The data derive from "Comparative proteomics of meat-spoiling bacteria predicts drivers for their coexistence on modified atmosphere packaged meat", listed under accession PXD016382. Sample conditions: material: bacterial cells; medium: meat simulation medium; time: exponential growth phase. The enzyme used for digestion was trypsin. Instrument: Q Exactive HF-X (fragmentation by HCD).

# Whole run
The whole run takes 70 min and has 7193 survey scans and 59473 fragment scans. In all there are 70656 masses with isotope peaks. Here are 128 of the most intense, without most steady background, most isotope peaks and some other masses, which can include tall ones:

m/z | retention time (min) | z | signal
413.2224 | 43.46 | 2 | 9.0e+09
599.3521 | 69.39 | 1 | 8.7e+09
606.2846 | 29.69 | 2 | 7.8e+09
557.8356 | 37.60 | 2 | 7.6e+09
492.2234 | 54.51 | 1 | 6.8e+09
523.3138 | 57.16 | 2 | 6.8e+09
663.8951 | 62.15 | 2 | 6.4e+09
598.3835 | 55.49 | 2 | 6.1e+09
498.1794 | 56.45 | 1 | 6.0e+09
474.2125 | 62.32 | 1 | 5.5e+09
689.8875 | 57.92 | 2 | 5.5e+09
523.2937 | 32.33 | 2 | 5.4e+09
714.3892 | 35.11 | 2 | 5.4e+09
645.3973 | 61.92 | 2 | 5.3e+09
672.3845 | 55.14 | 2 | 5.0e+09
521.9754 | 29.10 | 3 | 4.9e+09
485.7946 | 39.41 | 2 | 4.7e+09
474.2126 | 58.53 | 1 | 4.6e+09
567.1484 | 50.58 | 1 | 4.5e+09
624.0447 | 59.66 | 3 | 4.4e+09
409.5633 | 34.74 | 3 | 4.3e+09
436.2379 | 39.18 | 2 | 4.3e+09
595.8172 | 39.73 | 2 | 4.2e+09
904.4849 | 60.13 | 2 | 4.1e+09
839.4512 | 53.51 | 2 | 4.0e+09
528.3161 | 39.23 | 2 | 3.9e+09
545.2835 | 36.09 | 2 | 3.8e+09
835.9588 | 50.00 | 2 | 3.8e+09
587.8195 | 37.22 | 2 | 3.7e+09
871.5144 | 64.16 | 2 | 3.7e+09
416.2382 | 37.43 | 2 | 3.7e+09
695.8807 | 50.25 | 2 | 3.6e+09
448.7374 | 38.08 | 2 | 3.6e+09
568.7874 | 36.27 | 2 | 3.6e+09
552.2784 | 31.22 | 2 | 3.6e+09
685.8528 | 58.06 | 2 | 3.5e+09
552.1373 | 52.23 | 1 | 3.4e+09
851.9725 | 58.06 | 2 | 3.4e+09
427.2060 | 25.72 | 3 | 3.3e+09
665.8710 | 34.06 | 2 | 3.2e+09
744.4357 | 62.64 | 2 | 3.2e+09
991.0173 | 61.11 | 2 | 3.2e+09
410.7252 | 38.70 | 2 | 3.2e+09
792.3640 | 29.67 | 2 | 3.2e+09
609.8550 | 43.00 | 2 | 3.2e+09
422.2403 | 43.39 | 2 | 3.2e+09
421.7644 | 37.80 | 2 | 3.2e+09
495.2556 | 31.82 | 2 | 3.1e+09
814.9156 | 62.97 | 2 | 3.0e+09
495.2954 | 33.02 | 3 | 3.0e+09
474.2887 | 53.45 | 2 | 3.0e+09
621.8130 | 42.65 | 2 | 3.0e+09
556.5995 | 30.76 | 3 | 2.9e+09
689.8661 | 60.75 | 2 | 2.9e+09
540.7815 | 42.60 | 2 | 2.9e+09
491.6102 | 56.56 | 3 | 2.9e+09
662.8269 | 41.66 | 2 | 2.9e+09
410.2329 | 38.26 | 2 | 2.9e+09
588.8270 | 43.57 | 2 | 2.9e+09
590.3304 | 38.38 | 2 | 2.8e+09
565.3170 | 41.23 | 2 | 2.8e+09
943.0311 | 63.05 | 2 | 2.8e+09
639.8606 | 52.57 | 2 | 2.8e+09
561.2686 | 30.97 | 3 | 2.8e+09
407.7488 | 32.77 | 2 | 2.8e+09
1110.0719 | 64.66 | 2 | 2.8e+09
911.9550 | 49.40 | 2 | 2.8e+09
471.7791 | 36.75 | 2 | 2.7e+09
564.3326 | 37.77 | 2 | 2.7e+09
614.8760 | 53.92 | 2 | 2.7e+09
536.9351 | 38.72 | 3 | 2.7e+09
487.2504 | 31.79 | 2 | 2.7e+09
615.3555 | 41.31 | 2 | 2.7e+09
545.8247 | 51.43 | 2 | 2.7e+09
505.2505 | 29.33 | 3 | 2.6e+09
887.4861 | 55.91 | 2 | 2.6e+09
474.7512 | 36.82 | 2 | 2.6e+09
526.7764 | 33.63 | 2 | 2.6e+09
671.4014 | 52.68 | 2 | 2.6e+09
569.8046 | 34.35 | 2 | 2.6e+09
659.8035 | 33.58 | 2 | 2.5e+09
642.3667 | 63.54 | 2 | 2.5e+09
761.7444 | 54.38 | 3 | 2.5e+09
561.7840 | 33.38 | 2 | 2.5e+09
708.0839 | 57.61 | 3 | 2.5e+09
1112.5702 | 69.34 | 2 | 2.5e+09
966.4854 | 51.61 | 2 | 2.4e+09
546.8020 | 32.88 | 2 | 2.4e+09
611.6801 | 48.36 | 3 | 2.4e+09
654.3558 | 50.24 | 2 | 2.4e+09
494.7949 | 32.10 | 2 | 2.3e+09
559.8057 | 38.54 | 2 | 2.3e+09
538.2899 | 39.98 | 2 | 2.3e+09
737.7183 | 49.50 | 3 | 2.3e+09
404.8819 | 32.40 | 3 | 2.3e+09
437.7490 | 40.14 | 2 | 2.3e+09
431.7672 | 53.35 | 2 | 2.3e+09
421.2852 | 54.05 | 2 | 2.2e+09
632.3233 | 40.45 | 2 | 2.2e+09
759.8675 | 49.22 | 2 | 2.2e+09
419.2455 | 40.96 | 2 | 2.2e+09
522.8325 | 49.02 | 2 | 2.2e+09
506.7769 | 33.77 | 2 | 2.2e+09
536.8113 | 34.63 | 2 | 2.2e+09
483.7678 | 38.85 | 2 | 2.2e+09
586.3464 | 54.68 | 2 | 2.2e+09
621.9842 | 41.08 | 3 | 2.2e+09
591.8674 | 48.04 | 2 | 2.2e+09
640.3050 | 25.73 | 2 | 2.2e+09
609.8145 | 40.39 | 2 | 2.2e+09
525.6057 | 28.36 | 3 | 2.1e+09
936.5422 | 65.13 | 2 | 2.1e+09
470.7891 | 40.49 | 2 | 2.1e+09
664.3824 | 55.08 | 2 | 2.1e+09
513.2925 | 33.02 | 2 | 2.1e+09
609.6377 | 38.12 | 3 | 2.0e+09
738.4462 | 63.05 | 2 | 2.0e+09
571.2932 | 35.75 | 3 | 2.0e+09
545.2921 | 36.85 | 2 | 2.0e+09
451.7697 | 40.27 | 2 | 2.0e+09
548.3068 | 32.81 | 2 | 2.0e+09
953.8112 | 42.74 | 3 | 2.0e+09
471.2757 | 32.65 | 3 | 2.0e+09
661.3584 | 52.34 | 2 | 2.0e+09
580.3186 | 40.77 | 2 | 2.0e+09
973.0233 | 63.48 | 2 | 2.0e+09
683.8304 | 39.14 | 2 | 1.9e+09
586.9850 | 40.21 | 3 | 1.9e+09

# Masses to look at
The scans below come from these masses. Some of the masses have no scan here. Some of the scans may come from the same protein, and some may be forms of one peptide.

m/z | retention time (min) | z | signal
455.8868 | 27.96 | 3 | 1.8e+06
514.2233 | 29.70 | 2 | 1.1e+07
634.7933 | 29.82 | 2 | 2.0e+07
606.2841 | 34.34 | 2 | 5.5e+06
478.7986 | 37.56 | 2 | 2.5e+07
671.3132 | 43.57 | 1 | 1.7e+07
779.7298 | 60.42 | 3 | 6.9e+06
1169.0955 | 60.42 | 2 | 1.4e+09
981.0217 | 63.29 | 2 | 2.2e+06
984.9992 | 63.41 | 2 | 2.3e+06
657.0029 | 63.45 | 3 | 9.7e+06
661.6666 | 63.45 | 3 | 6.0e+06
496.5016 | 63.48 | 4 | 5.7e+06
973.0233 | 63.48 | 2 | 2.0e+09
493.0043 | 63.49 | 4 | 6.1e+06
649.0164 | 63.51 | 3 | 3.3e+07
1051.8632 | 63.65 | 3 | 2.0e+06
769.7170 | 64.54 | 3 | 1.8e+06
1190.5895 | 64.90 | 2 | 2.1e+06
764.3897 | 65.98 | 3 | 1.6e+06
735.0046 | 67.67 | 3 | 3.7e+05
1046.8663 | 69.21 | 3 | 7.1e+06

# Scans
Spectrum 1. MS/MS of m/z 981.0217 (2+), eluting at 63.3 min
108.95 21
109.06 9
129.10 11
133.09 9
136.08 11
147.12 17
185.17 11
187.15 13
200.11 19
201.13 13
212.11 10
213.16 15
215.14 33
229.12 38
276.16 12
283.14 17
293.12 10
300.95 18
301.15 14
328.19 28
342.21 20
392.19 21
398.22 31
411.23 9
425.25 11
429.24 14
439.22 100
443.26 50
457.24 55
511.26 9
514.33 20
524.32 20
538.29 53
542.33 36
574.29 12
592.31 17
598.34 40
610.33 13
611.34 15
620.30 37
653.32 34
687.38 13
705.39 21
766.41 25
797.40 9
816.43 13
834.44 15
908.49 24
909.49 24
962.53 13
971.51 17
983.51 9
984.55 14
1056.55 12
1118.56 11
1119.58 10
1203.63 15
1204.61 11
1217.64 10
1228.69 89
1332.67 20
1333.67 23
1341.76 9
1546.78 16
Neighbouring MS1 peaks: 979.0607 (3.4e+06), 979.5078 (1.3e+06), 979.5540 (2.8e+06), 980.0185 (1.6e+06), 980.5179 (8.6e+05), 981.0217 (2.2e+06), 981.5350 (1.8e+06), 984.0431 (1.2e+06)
Likeliest peptide: VLELM(ox)AAVDEYIPTPQR [0.90]
Protein: Elongation factor Tu (tuf, A0A2R7ZTT3)
Matched peaks: 136.08 Y immonium | 185.17 a2 | 213.16 b2 | 342.21 b3 | 598.34 y5 | 1118.56 y9 | 1217.64 y10

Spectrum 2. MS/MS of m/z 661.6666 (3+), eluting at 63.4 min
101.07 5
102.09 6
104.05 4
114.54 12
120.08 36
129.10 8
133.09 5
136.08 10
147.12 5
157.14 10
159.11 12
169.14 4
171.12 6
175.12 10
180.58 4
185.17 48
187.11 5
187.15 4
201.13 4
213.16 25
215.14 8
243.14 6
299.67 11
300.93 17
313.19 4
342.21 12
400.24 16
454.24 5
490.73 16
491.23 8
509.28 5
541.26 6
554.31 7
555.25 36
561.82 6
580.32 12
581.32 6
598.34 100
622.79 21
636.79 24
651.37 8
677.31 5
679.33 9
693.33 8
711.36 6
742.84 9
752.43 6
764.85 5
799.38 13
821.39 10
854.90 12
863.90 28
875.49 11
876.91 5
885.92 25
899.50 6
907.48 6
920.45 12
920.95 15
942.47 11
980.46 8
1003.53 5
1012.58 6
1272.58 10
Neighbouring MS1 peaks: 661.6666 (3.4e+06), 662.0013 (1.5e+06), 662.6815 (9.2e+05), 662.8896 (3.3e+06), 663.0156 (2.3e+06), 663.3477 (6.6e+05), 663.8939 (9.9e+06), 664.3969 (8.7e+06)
Relative to scan 1, this peptide measures about 21.95 Da heavier. The peaks in common include scan 1's b2, b3 and y5.
Likeliest peptide: VLELMAAVDEYIPTPQR with a calcium ion in place of two protons (+37.947 Da) (unlocalised) [0.90]
Protein: Elongation factor Tu (tuf, A0A2R7ZTT3)
Matched peaks: 101.07 Q immonium | 104.05 M immonium | 136.08 Y immonium | 171.12 int. AV | 175.12 y1 | 185.17 a2 | 213.16 b2 | 215.14 int. LE-28 | 243.14 int. LE | 299.67 y5^2 | 342.21 b3 | 400.24 y3 | 580.32 y5-18 | 581.32 y5-17 | 598.34 y5 | 764.85 y13^2 | 821.39 y14^2 | 876.91 y15-18^2 | 885.92 y15^2 | 942.47 y16^2 | 980.46 b9 | 1003.53 y8 | 1272.58 b11

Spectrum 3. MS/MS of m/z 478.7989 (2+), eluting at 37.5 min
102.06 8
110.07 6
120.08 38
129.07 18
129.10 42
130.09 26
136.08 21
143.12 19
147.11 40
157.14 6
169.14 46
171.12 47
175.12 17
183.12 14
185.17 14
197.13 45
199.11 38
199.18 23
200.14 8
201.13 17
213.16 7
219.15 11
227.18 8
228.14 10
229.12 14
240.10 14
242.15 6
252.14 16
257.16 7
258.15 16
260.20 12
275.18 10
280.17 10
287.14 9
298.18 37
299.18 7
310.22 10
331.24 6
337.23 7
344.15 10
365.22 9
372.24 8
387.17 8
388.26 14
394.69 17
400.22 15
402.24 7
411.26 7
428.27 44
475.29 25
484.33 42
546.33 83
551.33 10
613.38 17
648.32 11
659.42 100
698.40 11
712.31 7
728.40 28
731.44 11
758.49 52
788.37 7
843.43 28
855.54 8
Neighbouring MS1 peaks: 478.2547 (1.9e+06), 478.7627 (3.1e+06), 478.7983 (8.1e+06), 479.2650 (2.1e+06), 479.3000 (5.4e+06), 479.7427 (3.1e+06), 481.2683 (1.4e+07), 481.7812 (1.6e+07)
Likeliest peptide: TPVIAGSALK [0.98]
Protein: Elongation factor Tu (tuf, A0A2R7ZTT3)
Matched peaks: 129.07 int. AG | 129.10 y1-18 | 130.09 y1-17 | 147.11 y1 | 169.14 int. PV-28 | 171.12 a2 | 185.17 int. VI-28 | 197.13 int. PV | 199.11 b2 | 213.16 int. VI | 242.15 int. IAG | 260.20 y2 | 280.17 b3-18 | 287.14 int. AGSA | 298.18 b3 | 310.22 int. PVI | 331.24 y3 | 411.26 b4 | 428.27 y9^2 | 475.29 y5 | 546.33 y6 | 659.42 y7 | 758.49 y8 | 855.54 y9

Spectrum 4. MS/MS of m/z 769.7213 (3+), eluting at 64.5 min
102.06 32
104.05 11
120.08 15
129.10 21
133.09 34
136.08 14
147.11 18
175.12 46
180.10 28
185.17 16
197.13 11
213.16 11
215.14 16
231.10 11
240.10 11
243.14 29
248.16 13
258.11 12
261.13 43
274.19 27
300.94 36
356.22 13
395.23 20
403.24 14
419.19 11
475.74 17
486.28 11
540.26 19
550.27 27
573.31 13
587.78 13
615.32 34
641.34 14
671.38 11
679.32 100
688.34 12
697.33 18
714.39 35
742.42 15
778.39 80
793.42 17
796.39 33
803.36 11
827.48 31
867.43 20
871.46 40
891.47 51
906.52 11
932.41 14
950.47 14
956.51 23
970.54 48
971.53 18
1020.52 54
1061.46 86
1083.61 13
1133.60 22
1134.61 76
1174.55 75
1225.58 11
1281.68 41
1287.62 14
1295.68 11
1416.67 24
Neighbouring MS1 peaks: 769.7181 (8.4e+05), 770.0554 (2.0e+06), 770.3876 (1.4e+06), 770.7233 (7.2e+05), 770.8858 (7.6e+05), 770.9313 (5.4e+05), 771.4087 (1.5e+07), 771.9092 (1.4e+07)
Likeliest peptide: KVDMVDDEELLELVEM(ox)EVR [0.99]
Protein: Elongation factor Tu (tuf, A0A2R7ZTT3)
Matched peaks: 102.06 E immonium | 104.05 M immonium | 175.12 y1 | 185.17 int. LV-28 | 213.16 int. LV | 215.14 int. EL-28 | 243.14 int. EL | 274.19 y2 | 356.22 int. ELL | 403.24 y3 | 550.27 y4 | 573.31 b5 | 587.78 b10^2 | 615.32 y5-64 | 679.32 y5 | 688.34 b6 | 714.39 y6-64 | 778.39 y6 | 803.36 b7 | 827.48 y7-64 | 891.47 y7 | 932.41 b8 | 956.51 y8-64 | 1020.52 y8 | 1061.46 b9 | 1133.60 y9 | 1174.55 b10 | 1287.62 b11 | 1416.67 b12

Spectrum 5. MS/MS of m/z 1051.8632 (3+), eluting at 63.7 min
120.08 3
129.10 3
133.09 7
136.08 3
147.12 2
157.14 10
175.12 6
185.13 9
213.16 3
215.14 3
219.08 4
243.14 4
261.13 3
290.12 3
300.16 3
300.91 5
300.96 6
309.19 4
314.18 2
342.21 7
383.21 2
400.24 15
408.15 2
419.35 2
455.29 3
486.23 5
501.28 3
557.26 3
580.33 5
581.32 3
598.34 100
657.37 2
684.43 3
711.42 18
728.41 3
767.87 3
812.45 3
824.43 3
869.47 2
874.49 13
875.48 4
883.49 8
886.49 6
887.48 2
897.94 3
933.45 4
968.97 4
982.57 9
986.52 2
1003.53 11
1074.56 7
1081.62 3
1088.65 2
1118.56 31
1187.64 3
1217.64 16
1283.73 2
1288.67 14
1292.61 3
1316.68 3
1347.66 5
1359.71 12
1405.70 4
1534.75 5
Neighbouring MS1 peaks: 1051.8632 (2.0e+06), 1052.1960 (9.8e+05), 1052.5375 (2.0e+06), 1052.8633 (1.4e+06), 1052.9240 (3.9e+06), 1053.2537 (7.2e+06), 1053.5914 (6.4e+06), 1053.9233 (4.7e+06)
Relative to scan 1, this peptide measures about 1192.54 Da heavier. Shared peaks include that scan's y5, y9 and y10. Moved by the same mass: that scan's b2 to 1405.70 (b13 here), b3 to 1534.75 (b14 here).
Likeliest peptide: ALEGDASYEEKVLELM(ox)AAVDEYIPTPQR [0.99]
Protein: Elongation factor Tu (tuf, A0A2R7ZTT3)
Matched peaks: 136.08 Y immonium | 157.14 a2 | 175.12 y1 | 185.13 b2 | 213.16 int. VL | 215.14 int. LE-28 | 219.08 int. M(ox)A | 243.14 int. LE | 261.13 int. LM(ox) | 290.12 int. M(ox)AA | 300.16 int. LEG | 314.18 b3 | 342.21 int. VLE | 383.21 y3-17 | 400.24 y3 | 408.15 int. DEY | 455.29 int. VLEL | 486.23 b5 | 501.28 y4 | 557.26 b6 | 580.33 y5-18 | 581.32 y5-17 | 598.34 y5 | 711.42 y6 | 767.87 b14^2 | 824.43 b15^2 | 874.49 y7 | 897.94 b16^2 | 933.45 b17^2 | 968.97 b18^2 | 986.52 y8-17 | 1003.53 y8 | 1118.56 y9 | 1217.64 y10 | 1288.67 y11 | 1292.61 b12 | 1359.71 y12 | 1405.70 b13 | 1534.75 b14

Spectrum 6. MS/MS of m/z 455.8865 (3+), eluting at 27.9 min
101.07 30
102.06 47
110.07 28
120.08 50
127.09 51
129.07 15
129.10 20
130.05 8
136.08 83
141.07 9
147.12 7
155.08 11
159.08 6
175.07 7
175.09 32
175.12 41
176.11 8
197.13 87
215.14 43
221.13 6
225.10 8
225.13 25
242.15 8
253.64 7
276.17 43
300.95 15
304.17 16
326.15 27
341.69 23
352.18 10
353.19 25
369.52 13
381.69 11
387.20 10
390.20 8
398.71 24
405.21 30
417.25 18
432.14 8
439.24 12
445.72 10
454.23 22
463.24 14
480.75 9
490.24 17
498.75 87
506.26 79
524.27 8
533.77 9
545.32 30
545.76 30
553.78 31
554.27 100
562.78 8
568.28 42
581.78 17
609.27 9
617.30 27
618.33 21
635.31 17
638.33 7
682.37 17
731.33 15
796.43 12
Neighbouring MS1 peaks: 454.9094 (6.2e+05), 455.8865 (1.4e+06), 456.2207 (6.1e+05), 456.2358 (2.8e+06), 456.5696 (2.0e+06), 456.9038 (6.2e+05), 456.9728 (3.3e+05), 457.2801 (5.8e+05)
Likeliest peptide: TSHIEYETETR [0.99]
Protein: Elongation factor Tu (tuf, A0A2R7ZTT3)
Matched peaks: 102.06 E immonium | 110.07 H immonium | 136.08 Y immonium | 175.12 y1 | 253.64 y4^2 | 276.17 y2 | 326.15 b3 | 405.21 y3 | 439.24 b4 | 506.26 y4 | 568.28 b5 | 617.30 y5-18 | 635.31 y5

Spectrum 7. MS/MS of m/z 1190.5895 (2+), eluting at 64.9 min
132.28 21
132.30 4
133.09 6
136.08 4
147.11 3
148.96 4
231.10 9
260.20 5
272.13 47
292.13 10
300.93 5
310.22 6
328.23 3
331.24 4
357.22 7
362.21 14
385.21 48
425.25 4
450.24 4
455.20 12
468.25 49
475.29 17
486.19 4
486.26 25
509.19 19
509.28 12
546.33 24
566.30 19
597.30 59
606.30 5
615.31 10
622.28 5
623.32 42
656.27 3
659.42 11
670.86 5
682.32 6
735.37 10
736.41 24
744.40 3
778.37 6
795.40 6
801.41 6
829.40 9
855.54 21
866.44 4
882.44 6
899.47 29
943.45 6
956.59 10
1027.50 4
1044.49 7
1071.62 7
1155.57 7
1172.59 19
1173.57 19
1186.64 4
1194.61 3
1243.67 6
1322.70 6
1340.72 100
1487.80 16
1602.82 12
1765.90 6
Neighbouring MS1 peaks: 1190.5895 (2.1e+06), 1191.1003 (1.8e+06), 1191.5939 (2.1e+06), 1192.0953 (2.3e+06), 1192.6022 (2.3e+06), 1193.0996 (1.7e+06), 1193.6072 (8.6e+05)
Compared with scan 3, this peptide measures about 1423.58 Da heavier. The peaks in common include that scan's y1, y2, y3, y5, y6, y7 and y9.
Likeliest peptide: (carb)-DLLTEYDFPGDDTPVIAGSALK [0.90]
Protein: Elongation factor Tu (tuf, A0A2R7ZTT3)
Matched peaks: 136.08 Y immonium | 147.11 y1 | 231.10 int. TE | 260.20 y2 | 272.13 b2 | 310.22 int. PVI | 328.23 int. LLT | 331.24 y3 | 357.22 a3 | 385.21 b3 | 468.25 b4-18 | 475.29 y5 | 486.19 int. PGDDT | 486.26 b4 | 509.19 int. TEYD | 546.33 y6 | 597.30 b5-18 | 615.31 b5 | 659.42 y7 | 670.86 y14^2 | 744.40 y15^2 | 778.37 b6 | 855.54 y9 | 956.59 y10 | 1071.62 y11 | 1186.64 y12 | 1243.67 y13 | 1322.70 y14-18 | 1340.72 y14 | 1487.80 y15 | 1602.82 y16 | 1765.90 y17

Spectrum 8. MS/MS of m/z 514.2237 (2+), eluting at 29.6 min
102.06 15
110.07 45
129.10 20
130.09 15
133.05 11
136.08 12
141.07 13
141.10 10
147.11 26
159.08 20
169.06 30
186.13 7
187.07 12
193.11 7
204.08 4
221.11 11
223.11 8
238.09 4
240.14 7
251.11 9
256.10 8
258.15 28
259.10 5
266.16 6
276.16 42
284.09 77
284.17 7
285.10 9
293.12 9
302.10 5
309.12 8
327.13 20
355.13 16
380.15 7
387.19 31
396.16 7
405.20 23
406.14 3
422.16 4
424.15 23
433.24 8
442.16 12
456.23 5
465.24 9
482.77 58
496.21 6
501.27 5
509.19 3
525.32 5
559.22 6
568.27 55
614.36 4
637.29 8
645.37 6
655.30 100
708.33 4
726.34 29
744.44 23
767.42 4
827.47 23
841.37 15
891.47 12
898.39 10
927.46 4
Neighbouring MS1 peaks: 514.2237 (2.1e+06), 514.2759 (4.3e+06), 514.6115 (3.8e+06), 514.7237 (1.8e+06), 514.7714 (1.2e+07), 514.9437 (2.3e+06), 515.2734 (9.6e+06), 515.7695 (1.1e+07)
Likeliest peptide: EGDASYEEK [0.99]
Protein: Elongation factor Tu (tuf, A0A2R7ZTT3)
Matched peaks: 102.06 a1 | 129.10 y1-18 | 130.09 y1-17 | 136.08 Y immonium | 147.11 y1 | 159.08 a2 | 169.06 b2-18 | 187.07 b2 | 223.11 int. SY-28 | 251.11 int. SY | 258.15 y2-18 | 259.10 int. EE | 276.16 y2 | 284.09 b3-18 | 293.12 int. YE | 302.10 b3 | 355.13 b4-18 | 380.15 int. SYE | 387.19 y3-18 | 405.20 y3 | 422.16 int. YEE | 442.16 b5-18 | 509.19 int. SYEE | 568.27 y4 | 637.29 y5-18 | 655.30 y5 | 708.33 y6-18 | 726.34 y6 | 841.37 y7 | 898.39 y8

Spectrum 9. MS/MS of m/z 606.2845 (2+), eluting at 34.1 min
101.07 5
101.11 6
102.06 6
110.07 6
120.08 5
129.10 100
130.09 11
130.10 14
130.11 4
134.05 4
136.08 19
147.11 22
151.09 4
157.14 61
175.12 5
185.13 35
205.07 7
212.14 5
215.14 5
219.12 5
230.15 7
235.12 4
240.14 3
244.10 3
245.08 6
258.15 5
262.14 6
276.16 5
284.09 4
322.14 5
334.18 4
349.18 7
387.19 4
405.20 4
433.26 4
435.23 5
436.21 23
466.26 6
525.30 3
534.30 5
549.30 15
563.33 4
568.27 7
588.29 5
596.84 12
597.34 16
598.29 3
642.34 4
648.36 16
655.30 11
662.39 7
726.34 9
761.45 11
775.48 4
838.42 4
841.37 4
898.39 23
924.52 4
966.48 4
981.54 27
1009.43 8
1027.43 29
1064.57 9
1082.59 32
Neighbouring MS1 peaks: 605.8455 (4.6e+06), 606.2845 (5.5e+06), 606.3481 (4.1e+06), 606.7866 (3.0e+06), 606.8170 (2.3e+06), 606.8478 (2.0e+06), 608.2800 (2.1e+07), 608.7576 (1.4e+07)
Relative to scan 8, the neutral mass is about 184.12 Da heavier. Shared peaks include that scan's y1, y2, y3, y4, y5, y6, y7 and y8.
Likeliest peptide: ALEGDASYEEK [0.99]
Protein: Elongation factor Tu (tuf, A0A2R7ZTT3)
Matched peaks: 101.11 K immonium | 102.06 E immonium | 129.10 y1-18 | 130.09 y1-17 | 136.08 Y immonium | 147.11 y1 | 157.14 a2 | 185.13 b2 | 244.10 int. GDA | 258.15 y2-18 | 276.16 y2 | 322.14 int. ASY | 387.19 y3-18 | 405.20 y3 | 568.27 y4 | 655.30 y5 | 726.34 y6 | 841.37 y7 | 898.39 y8 | 1009.43 y9-18 | 1027.43 y9
Apparently also in the isolation window: KTGYIVISSDK/2 at m/z 605.85, with 230.15 b2 | 262.14 y2 | 349.18 y3 | 436.21 y4 | 549.30 y5 | 563.33 b5 | 648.36 y6 | 662.39 b6 | 761.45 y7 | 775.48 b7 | 924.52 y8 | 981.54 y9 | 1064.57 b10 | 1082.59 y10

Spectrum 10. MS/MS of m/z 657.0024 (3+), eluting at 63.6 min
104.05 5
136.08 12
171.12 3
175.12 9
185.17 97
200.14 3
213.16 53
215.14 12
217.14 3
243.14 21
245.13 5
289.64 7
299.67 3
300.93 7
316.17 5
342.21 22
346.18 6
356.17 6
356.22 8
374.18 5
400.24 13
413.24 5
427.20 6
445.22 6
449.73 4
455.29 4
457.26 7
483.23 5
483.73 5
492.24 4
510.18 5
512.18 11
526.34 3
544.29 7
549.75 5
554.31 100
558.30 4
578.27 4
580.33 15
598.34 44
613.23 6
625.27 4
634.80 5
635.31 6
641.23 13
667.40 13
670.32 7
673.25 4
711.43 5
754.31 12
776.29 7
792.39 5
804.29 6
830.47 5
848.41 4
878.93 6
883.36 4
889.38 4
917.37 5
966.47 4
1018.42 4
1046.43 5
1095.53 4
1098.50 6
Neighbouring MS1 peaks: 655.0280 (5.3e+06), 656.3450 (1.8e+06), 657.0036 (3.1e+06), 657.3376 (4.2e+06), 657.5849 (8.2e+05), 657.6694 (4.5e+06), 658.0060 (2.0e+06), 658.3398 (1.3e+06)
Relative to scan 1, this peptide measures about 7.96 Da heavier. The peaks in common include scan 1's b2, b3 and y5.
Likeliest peptide: VLELMAAVDEYIPTPQR + an aluminium ion in place of three protons (+23.958 Da) (site open) [0.90]
Protein: Elongation factor Tu (tuf, A0A2R7ZTT3)
Matched peaks: 104.05 M immonium | 136.08 Y immonium | 171.12 int. AV | 175.12 y1 | 185.17 a2 | 213.16 b2 | 215.14 int. LE-28 | 217.14 int. LM-28 | 243.14 int. LE | 245.13 int. LM | 299.67 y5^2 | 316.17 int. LMA | 342.21 b3 | 356.17 int. ELM-18 | 356.22 int. LEL | 374.18 int. ELM | 400.24 y3 | 445.22 int. ELMA | 455.29 b4 | 580.33 y5-18 | 598.34 y5 | 711.43 y6 | 966.47 b9

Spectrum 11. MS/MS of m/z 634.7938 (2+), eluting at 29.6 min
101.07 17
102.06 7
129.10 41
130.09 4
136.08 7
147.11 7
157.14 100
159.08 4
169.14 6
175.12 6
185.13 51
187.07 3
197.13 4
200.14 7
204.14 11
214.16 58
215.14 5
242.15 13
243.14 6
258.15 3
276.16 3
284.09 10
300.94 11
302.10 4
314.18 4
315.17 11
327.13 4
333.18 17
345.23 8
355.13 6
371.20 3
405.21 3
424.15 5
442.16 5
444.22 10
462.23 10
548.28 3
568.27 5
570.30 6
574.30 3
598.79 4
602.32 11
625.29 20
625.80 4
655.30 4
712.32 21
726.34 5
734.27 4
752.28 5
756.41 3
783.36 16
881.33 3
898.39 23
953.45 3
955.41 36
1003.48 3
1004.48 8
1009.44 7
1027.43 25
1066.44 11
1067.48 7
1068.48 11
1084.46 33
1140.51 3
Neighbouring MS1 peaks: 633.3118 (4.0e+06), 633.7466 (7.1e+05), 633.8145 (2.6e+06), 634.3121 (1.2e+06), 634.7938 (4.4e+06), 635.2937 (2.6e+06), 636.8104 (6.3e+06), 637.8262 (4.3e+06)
Against scan 9, this peptide measures about 57.02 Da heavier. Recurring here: scan 9's b2 and y1. Moved by the same mass: scan 9's y2 to 333.18, y3 to 462.23, y4 to 625.29, y5 to 712.32, y6 to 783.36.
Likeliest peptide: ALEGDASYEE(cam)K [0.70]
Protein: Elongation factor Tu (tuf, A0A2R7ZTT3), if the peptide is right
Matched peaks: 102.06 E immonium | 129.10 y1-18 | 130.09 y1-17 | 136.08 Y immonium | 147.11 y1 | 157.14 a2 | 159.08 int. AS | 185.13 b2 | 187.07 int. EG | 215.14 int. LE-28 | 243.14 int. LE | 284.09 int. EGD-18 | 302.10 int. EGD | 314.18 b3 | 315.17 y2-18 | 333.18 y2 | 371.20 b4 | 444.22 y3-18 | 462.23 y3 | 625.29 y4 | 712.32 y5 | 783.36 y6 | 898.39 y7 | 955.41 y8 | 1066.44 y9-18 | 1084.46 y9

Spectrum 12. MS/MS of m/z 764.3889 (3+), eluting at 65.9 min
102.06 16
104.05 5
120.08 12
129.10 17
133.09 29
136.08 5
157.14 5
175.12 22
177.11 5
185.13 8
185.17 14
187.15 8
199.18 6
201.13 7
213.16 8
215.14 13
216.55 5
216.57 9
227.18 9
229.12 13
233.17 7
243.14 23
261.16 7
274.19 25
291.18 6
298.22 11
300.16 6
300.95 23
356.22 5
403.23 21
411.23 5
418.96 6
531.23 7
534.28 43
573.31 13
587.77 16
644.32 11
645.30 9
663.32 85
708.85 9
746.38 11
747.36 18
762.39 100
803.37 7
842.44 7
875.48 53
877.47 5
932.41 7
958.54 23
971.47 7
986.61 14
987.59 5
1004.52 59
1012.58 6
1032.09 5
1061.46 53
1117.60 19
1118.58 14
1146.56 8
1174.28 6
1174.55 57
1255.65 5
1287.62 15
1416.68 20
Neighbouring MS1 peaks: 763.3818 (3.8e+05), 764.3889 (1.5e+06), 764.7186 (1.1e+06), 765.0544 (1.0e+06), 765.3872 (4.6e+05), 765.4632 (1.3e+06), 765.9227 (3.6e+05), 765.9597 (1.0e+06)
Against scan 4, the neutral mass is about 16.00 Da lighter. Shared peaks include scan 4's b9, b10, b10^2, b11, b12, y1, y2 and y3. Moved by the same mass: that scan's y4 to 534.28, y5 to 663.32, y6 to 762.39, y7 to 875.48, y8 to 1004.52.
Likeliest peptide: KVDMVDDEELLELVEMEVR [0.99]
Protein: Elongation factor Tu (tuf, A0A2R7ZTT3)
Matched peaks: 102.06 E immonium | 104.05 M immonium | 175.12 y1 | 185.17 int. LV-28 | 199.18 int. LL-28 | 201.13 int. VE-28 | 213.16 int. LV | 215.14 int. EL-28 | 227.18 int. LL | 229.12 int. VE | 243.14 int. EL | 274.19 y2 | 356.22 int. ELL | 403.23 y3 | 531.23 b9^2 | 534.28 y4 | 573.31 b5 | 587.77 b10^2 | 644.32 b11^2 | 645.30 y5-18 | 663.32 y5 | 708.85 b12^2 | 762.39 y6 | 803.37 b7 | 875.48 y7 | 932.41 b8 | 1004.52 y8 | 1061.46 b9 | 1117.60 y9 | 1146.56 a10 | 1174.55 b10 | 1287.62 b11 | 1416.68 b12

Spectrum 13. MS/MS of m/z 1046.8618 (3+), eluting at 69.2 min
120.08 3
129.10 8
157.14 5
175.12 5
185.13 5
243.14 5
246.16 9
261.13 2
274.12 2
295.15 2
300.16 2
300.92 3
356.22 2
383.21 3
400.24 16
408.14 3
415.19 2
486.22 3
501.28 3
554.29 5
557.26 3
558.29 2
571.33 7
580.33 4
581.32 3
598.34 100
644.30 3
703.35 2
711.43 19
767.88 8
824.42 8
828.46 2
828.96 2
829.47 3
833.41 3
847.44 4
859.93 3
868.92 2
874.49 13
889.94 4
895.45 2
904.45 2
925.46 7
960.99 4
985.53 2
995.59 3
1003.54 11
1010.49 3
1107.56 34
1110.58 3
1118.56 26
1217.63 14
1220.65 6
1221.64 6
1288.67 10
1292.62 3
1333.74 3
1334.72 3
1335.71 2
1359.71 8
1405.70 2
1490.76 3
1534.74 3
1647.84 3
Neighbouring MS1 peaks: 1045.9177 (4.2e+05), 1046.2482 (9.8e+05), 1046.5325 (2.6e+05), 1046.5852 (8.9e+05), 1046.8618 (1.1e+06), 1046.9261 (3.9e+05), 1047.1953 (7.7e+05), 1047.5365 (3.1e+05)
Likeliest peptide: ALEGDASYEEKVLELMAAVDEYIPTPQR selected as M+1 [0.99]
Protein: Elongation factor Tu (tuf, A0A2R7ZTT3)
Matched peaks: 157.14 a2 | 175.12 y1 | 185.13 b2 | 243.14 int. LE | 274.12 int. MAA | 300.16 int. LEG | 356.22 int. LEL | 383.21 y3-17 | 400.24 y3 | 408.14 int. DEY | 415.19 int. LEGD | 486.22 b5 | 501.28 y4 | 557.26 b6 | 580.33 y5-18 | 598.34 y5 | 644.30 b7 | 703.35 b13^2 | 711.43 y6 | 767.88 b14^2 | 824.42 b15^2 | 874.49 y7 | 889.94 b16^2 | 925.46 b17^2 | 1003.54 y8 | 1118.56 y9 | 1217.63 y10 | 1288.67 y11 | 1292.62 b12 | 1359.71 y12 | 1405.70 b13 | 1490.76 y13 | 1534.74 b14 | 1647.84 b15

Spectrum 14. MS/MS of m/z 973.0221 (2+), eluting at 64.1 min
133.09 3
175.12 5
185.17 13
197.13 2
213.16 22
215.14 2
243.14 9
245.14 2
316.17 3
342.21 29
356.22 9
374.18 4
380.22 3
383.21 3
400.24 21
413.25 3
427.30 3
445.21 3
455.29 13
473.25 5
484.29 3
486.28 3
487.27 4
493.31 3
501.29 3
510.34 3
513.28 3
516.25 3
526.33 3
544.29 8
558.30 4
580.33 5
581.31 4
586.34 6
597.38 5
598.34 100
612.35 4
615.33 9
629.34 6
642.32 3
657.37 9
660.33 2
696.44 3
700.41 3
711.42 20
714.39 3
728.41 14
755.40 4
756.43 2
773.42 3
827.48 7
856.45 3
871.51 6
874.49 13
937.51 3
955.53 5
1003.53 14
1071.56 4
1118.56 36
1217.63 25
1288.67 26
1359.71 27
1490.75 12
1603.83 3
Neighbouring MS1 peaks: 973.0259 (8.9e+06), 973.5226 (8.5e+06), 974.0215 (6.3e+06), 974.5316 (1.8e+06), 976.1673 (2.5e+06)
Compared with scan 1, this peptide measures about 16.00 Da lighter. Shared peaks include that scan's b2, b3, y5, y9 and y10.
Likeliest peptide: VLELMAAVDEYIPTPQR [0.99]
Protein: Elongation factor Tu (tuf, A0A2R7ZTT3)
Matched peaks: 175.12 y1 | 185.17 a2 | 213.16 b2 | 215.14 int. LE-28 | 243.14 int. LE | 245.14 int. LM | 316.17 int. LMA | 342.21 b3 | 356.22 int. LEL | 374.18 int. ELM | 383.21 y3-17 | 400.24 y3 | 455.29 b4 | 487.27 int. LELM | 501.29 y4 | 580.33 y5-18 | 581.31 y5-17 | 586.34 b5 | 598.34 y5 | 657.37 b6 | 700.41 a7 | 711.42 y6 | 728.41 b7 | 827.48 b8 | 874.49 y7 | 1003.53 y8 | 1071.56 b10 | 1118.56 y9 | 1217.63 y10 | 1288.67 y11 | 1359.71 y12 | 1490.75 y13 | 1603.83 y14

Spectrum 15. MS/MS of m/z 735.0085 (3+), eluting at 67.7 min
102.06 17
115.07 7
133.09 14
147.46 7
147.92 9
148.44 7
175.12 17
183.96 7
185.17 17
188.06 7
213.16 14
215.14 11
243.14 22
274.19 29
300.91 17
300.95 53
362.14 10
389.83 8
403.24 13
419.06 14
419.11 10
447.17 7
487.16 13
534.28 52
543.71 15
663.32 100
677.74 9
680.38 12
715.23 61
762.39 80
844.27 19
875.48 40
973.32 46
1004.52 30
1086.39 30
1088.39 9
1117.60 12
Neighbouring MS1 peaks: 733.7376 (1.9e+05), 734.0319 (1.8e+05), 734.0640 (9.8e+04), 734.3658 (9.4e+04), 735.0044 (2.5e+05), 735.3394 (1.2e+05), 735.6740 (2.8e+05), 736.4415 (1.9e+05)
Against scan 4, this peptide measures about 104.14 Da lighter. Recurring here: scan 4's y1, y2 and y3.
Likeliest peptide: VDM(ox)VDDEELLELVEMEVR plus an aluminium ion in place of three protons (+23.958 Da), site not determined [0.90]
Protein: Elongation factor Tu (tuf, A0A2R7ZTT3)
Matched peaks: 102.06 E immonium | 175.12 y1 | 185.17 int. LV-28 | 213.16 int. LV | 215.14 int. EL-28 | 243.14 int. EL | 274.19 y2 | 362.14 b3 | 403.24 y3 | 534.28 y4 | 663.32 y5 | 680.38 y11^2 | 715.23 b6 | 762.39 y6 | 844.27 b7 | 875.48 y7 | 973.32 b8 | 1004.52 y8 | 1086.39 b9 | 1117.60 y9

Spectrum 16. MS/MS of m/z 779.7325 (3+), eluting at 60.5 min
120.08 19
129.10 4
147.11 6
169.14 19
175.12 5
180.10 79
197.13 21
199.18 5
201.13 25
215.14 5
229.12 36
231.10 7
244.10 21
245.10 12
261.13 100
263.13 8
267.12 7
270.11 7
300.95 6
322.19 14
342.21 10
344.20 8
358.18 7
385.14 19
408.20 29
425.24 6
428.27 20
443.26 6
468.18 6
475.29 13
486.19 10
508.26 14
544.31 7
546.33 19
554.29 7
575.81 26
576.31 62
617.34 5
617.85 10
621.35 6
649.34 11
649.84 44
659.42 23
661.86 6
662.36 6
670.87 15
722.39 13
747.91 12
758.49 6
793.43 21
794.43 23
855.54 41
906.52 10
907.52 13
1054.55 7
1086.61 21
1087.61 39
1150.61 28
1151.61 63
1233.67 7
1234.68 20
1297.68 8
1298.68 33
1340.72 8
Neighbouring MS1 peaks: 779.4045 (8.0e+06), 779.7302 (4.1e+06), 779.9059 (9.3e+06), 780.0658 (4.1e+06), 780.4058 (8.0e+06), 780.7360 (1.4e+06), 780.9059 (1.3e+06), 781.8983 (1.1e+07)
Relative to scan 7, the neutral mass is about 42.99 Da lighter. Recurring here: scan 7's y1, y5, y6, y7, y9, y14 and y14^2.
Likeliest peptide: DLLTEYDFPGDDTPVIAGSALK [0.90]
Protein: Elongation factor Tu (tuf, A0A2R7ZTT3)
Matched peaks: 120.08 F immonium | 129.10 y1-18 | 147.11 y1 | 201.13 a2 | 229.12 b2 | 270.11 int. PGD | 342.21 b3 | 385.14 int. PGDD | 425.24 b4-18 | 428.27 y9^2 | 443.26 b4 | 475.29 y5 | 486.19 int. PGDDT | 546.33 y6 | 554.29 b5-18 | 659.42 y7 | 661.86 y14-18^2 | 662.36 y14-17^2 | 670.87 y14^2 | 758.49 y8 | 855.54 y9 | 1340.72 y14

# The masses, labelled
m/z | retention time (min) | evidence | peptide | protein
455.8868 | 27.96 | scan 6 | TSHIEYETETR | tuf
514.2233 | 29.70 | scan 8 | EGDASYEEK | tuf
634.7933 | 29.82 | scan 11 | ALEGDASYEE(cam)K (uncertain) | tuf, if the peptide is right
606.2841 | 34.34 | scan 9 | ALEGDASYEEK | tuf
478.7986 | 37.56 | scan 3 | TPVIAGSALK | tuf
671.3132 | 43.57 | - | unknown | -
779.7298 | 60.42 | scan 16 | DLLTEYDFPGDDTPVIAGSALK | tuf
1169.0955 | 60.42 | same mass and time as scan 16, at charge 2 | DLLTEYDFPGDDTPVIAGSALK | tuf
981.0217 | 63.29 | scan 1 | VLELM(ox)AAVDEYIPTPQR | tuf
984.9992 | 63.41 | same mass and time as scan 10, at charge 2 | VLELMAAVDEYIPTPQR plus an aluminium ion in place of three protons (+23.958 Da), site not determined | tuf
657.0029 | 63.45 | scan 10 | VLELMAAVDEYIPTPQR, carrying an aluminium ion in place of three protons (+23.958 Da) at an undetermined site | tuf
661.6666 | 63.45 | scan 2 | VLELMAAVDEYIPTPQR plus a calcium ion in place of two protons (+37.947 Da), site not determined | tuf
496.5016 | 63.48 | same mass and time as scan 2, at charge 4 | VLELMAAVDEYIPTPQR, carrying a calcium ion in place of two protons (+37.947 Da) at an undetermined site | tuf
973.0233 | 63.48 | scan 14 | VLELMAAVDEYIPTPQR | tuf
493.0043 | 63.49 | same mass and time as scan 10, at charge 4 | VLELMAAVDEYIPTPQR with an aluminium ion in place of three protons (+23.958 Da); the site is not settled | tuf
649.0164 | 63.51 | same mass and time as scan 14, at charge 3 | VLELMAAVDEYIPTPQR | tuf
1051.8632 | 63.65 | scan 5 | ALEGDASYEEKVLELM(ox)AAVDEYIPTPQR | tuf
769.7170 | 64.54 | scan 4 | KVDMVDDEELLELVEM(ox)EVR | tuf
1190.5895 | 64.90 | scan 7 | (carb)-DLLTEYDFPGDDTPVIAGSALK | tuf
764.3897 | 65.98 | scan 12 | KVDMVDDEELLELVEMEVR | tuf
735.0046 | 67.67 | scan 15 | VDM(ox)VDDEELLELVEMEVR and an aluminium ion in place of three protons (+23.958 Da), position not fixed by the fragments | tuf
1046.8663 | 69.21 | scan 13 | ALEGDASYEEKVLELMAAVDEYIPTPQR selected as M+1 | tuf

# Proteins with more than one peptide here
- Scans 1, 2, 3, 4, 5, 6, 7, 8, 9, 10, 12, 13, 14, 15 and 16: 9 peptides of Elongation factor Tu (tuf, A0A2R7ZTT3). These scans cover residues 65-75 and 137-205 of its 395 residues. Scan 11 may belong here too.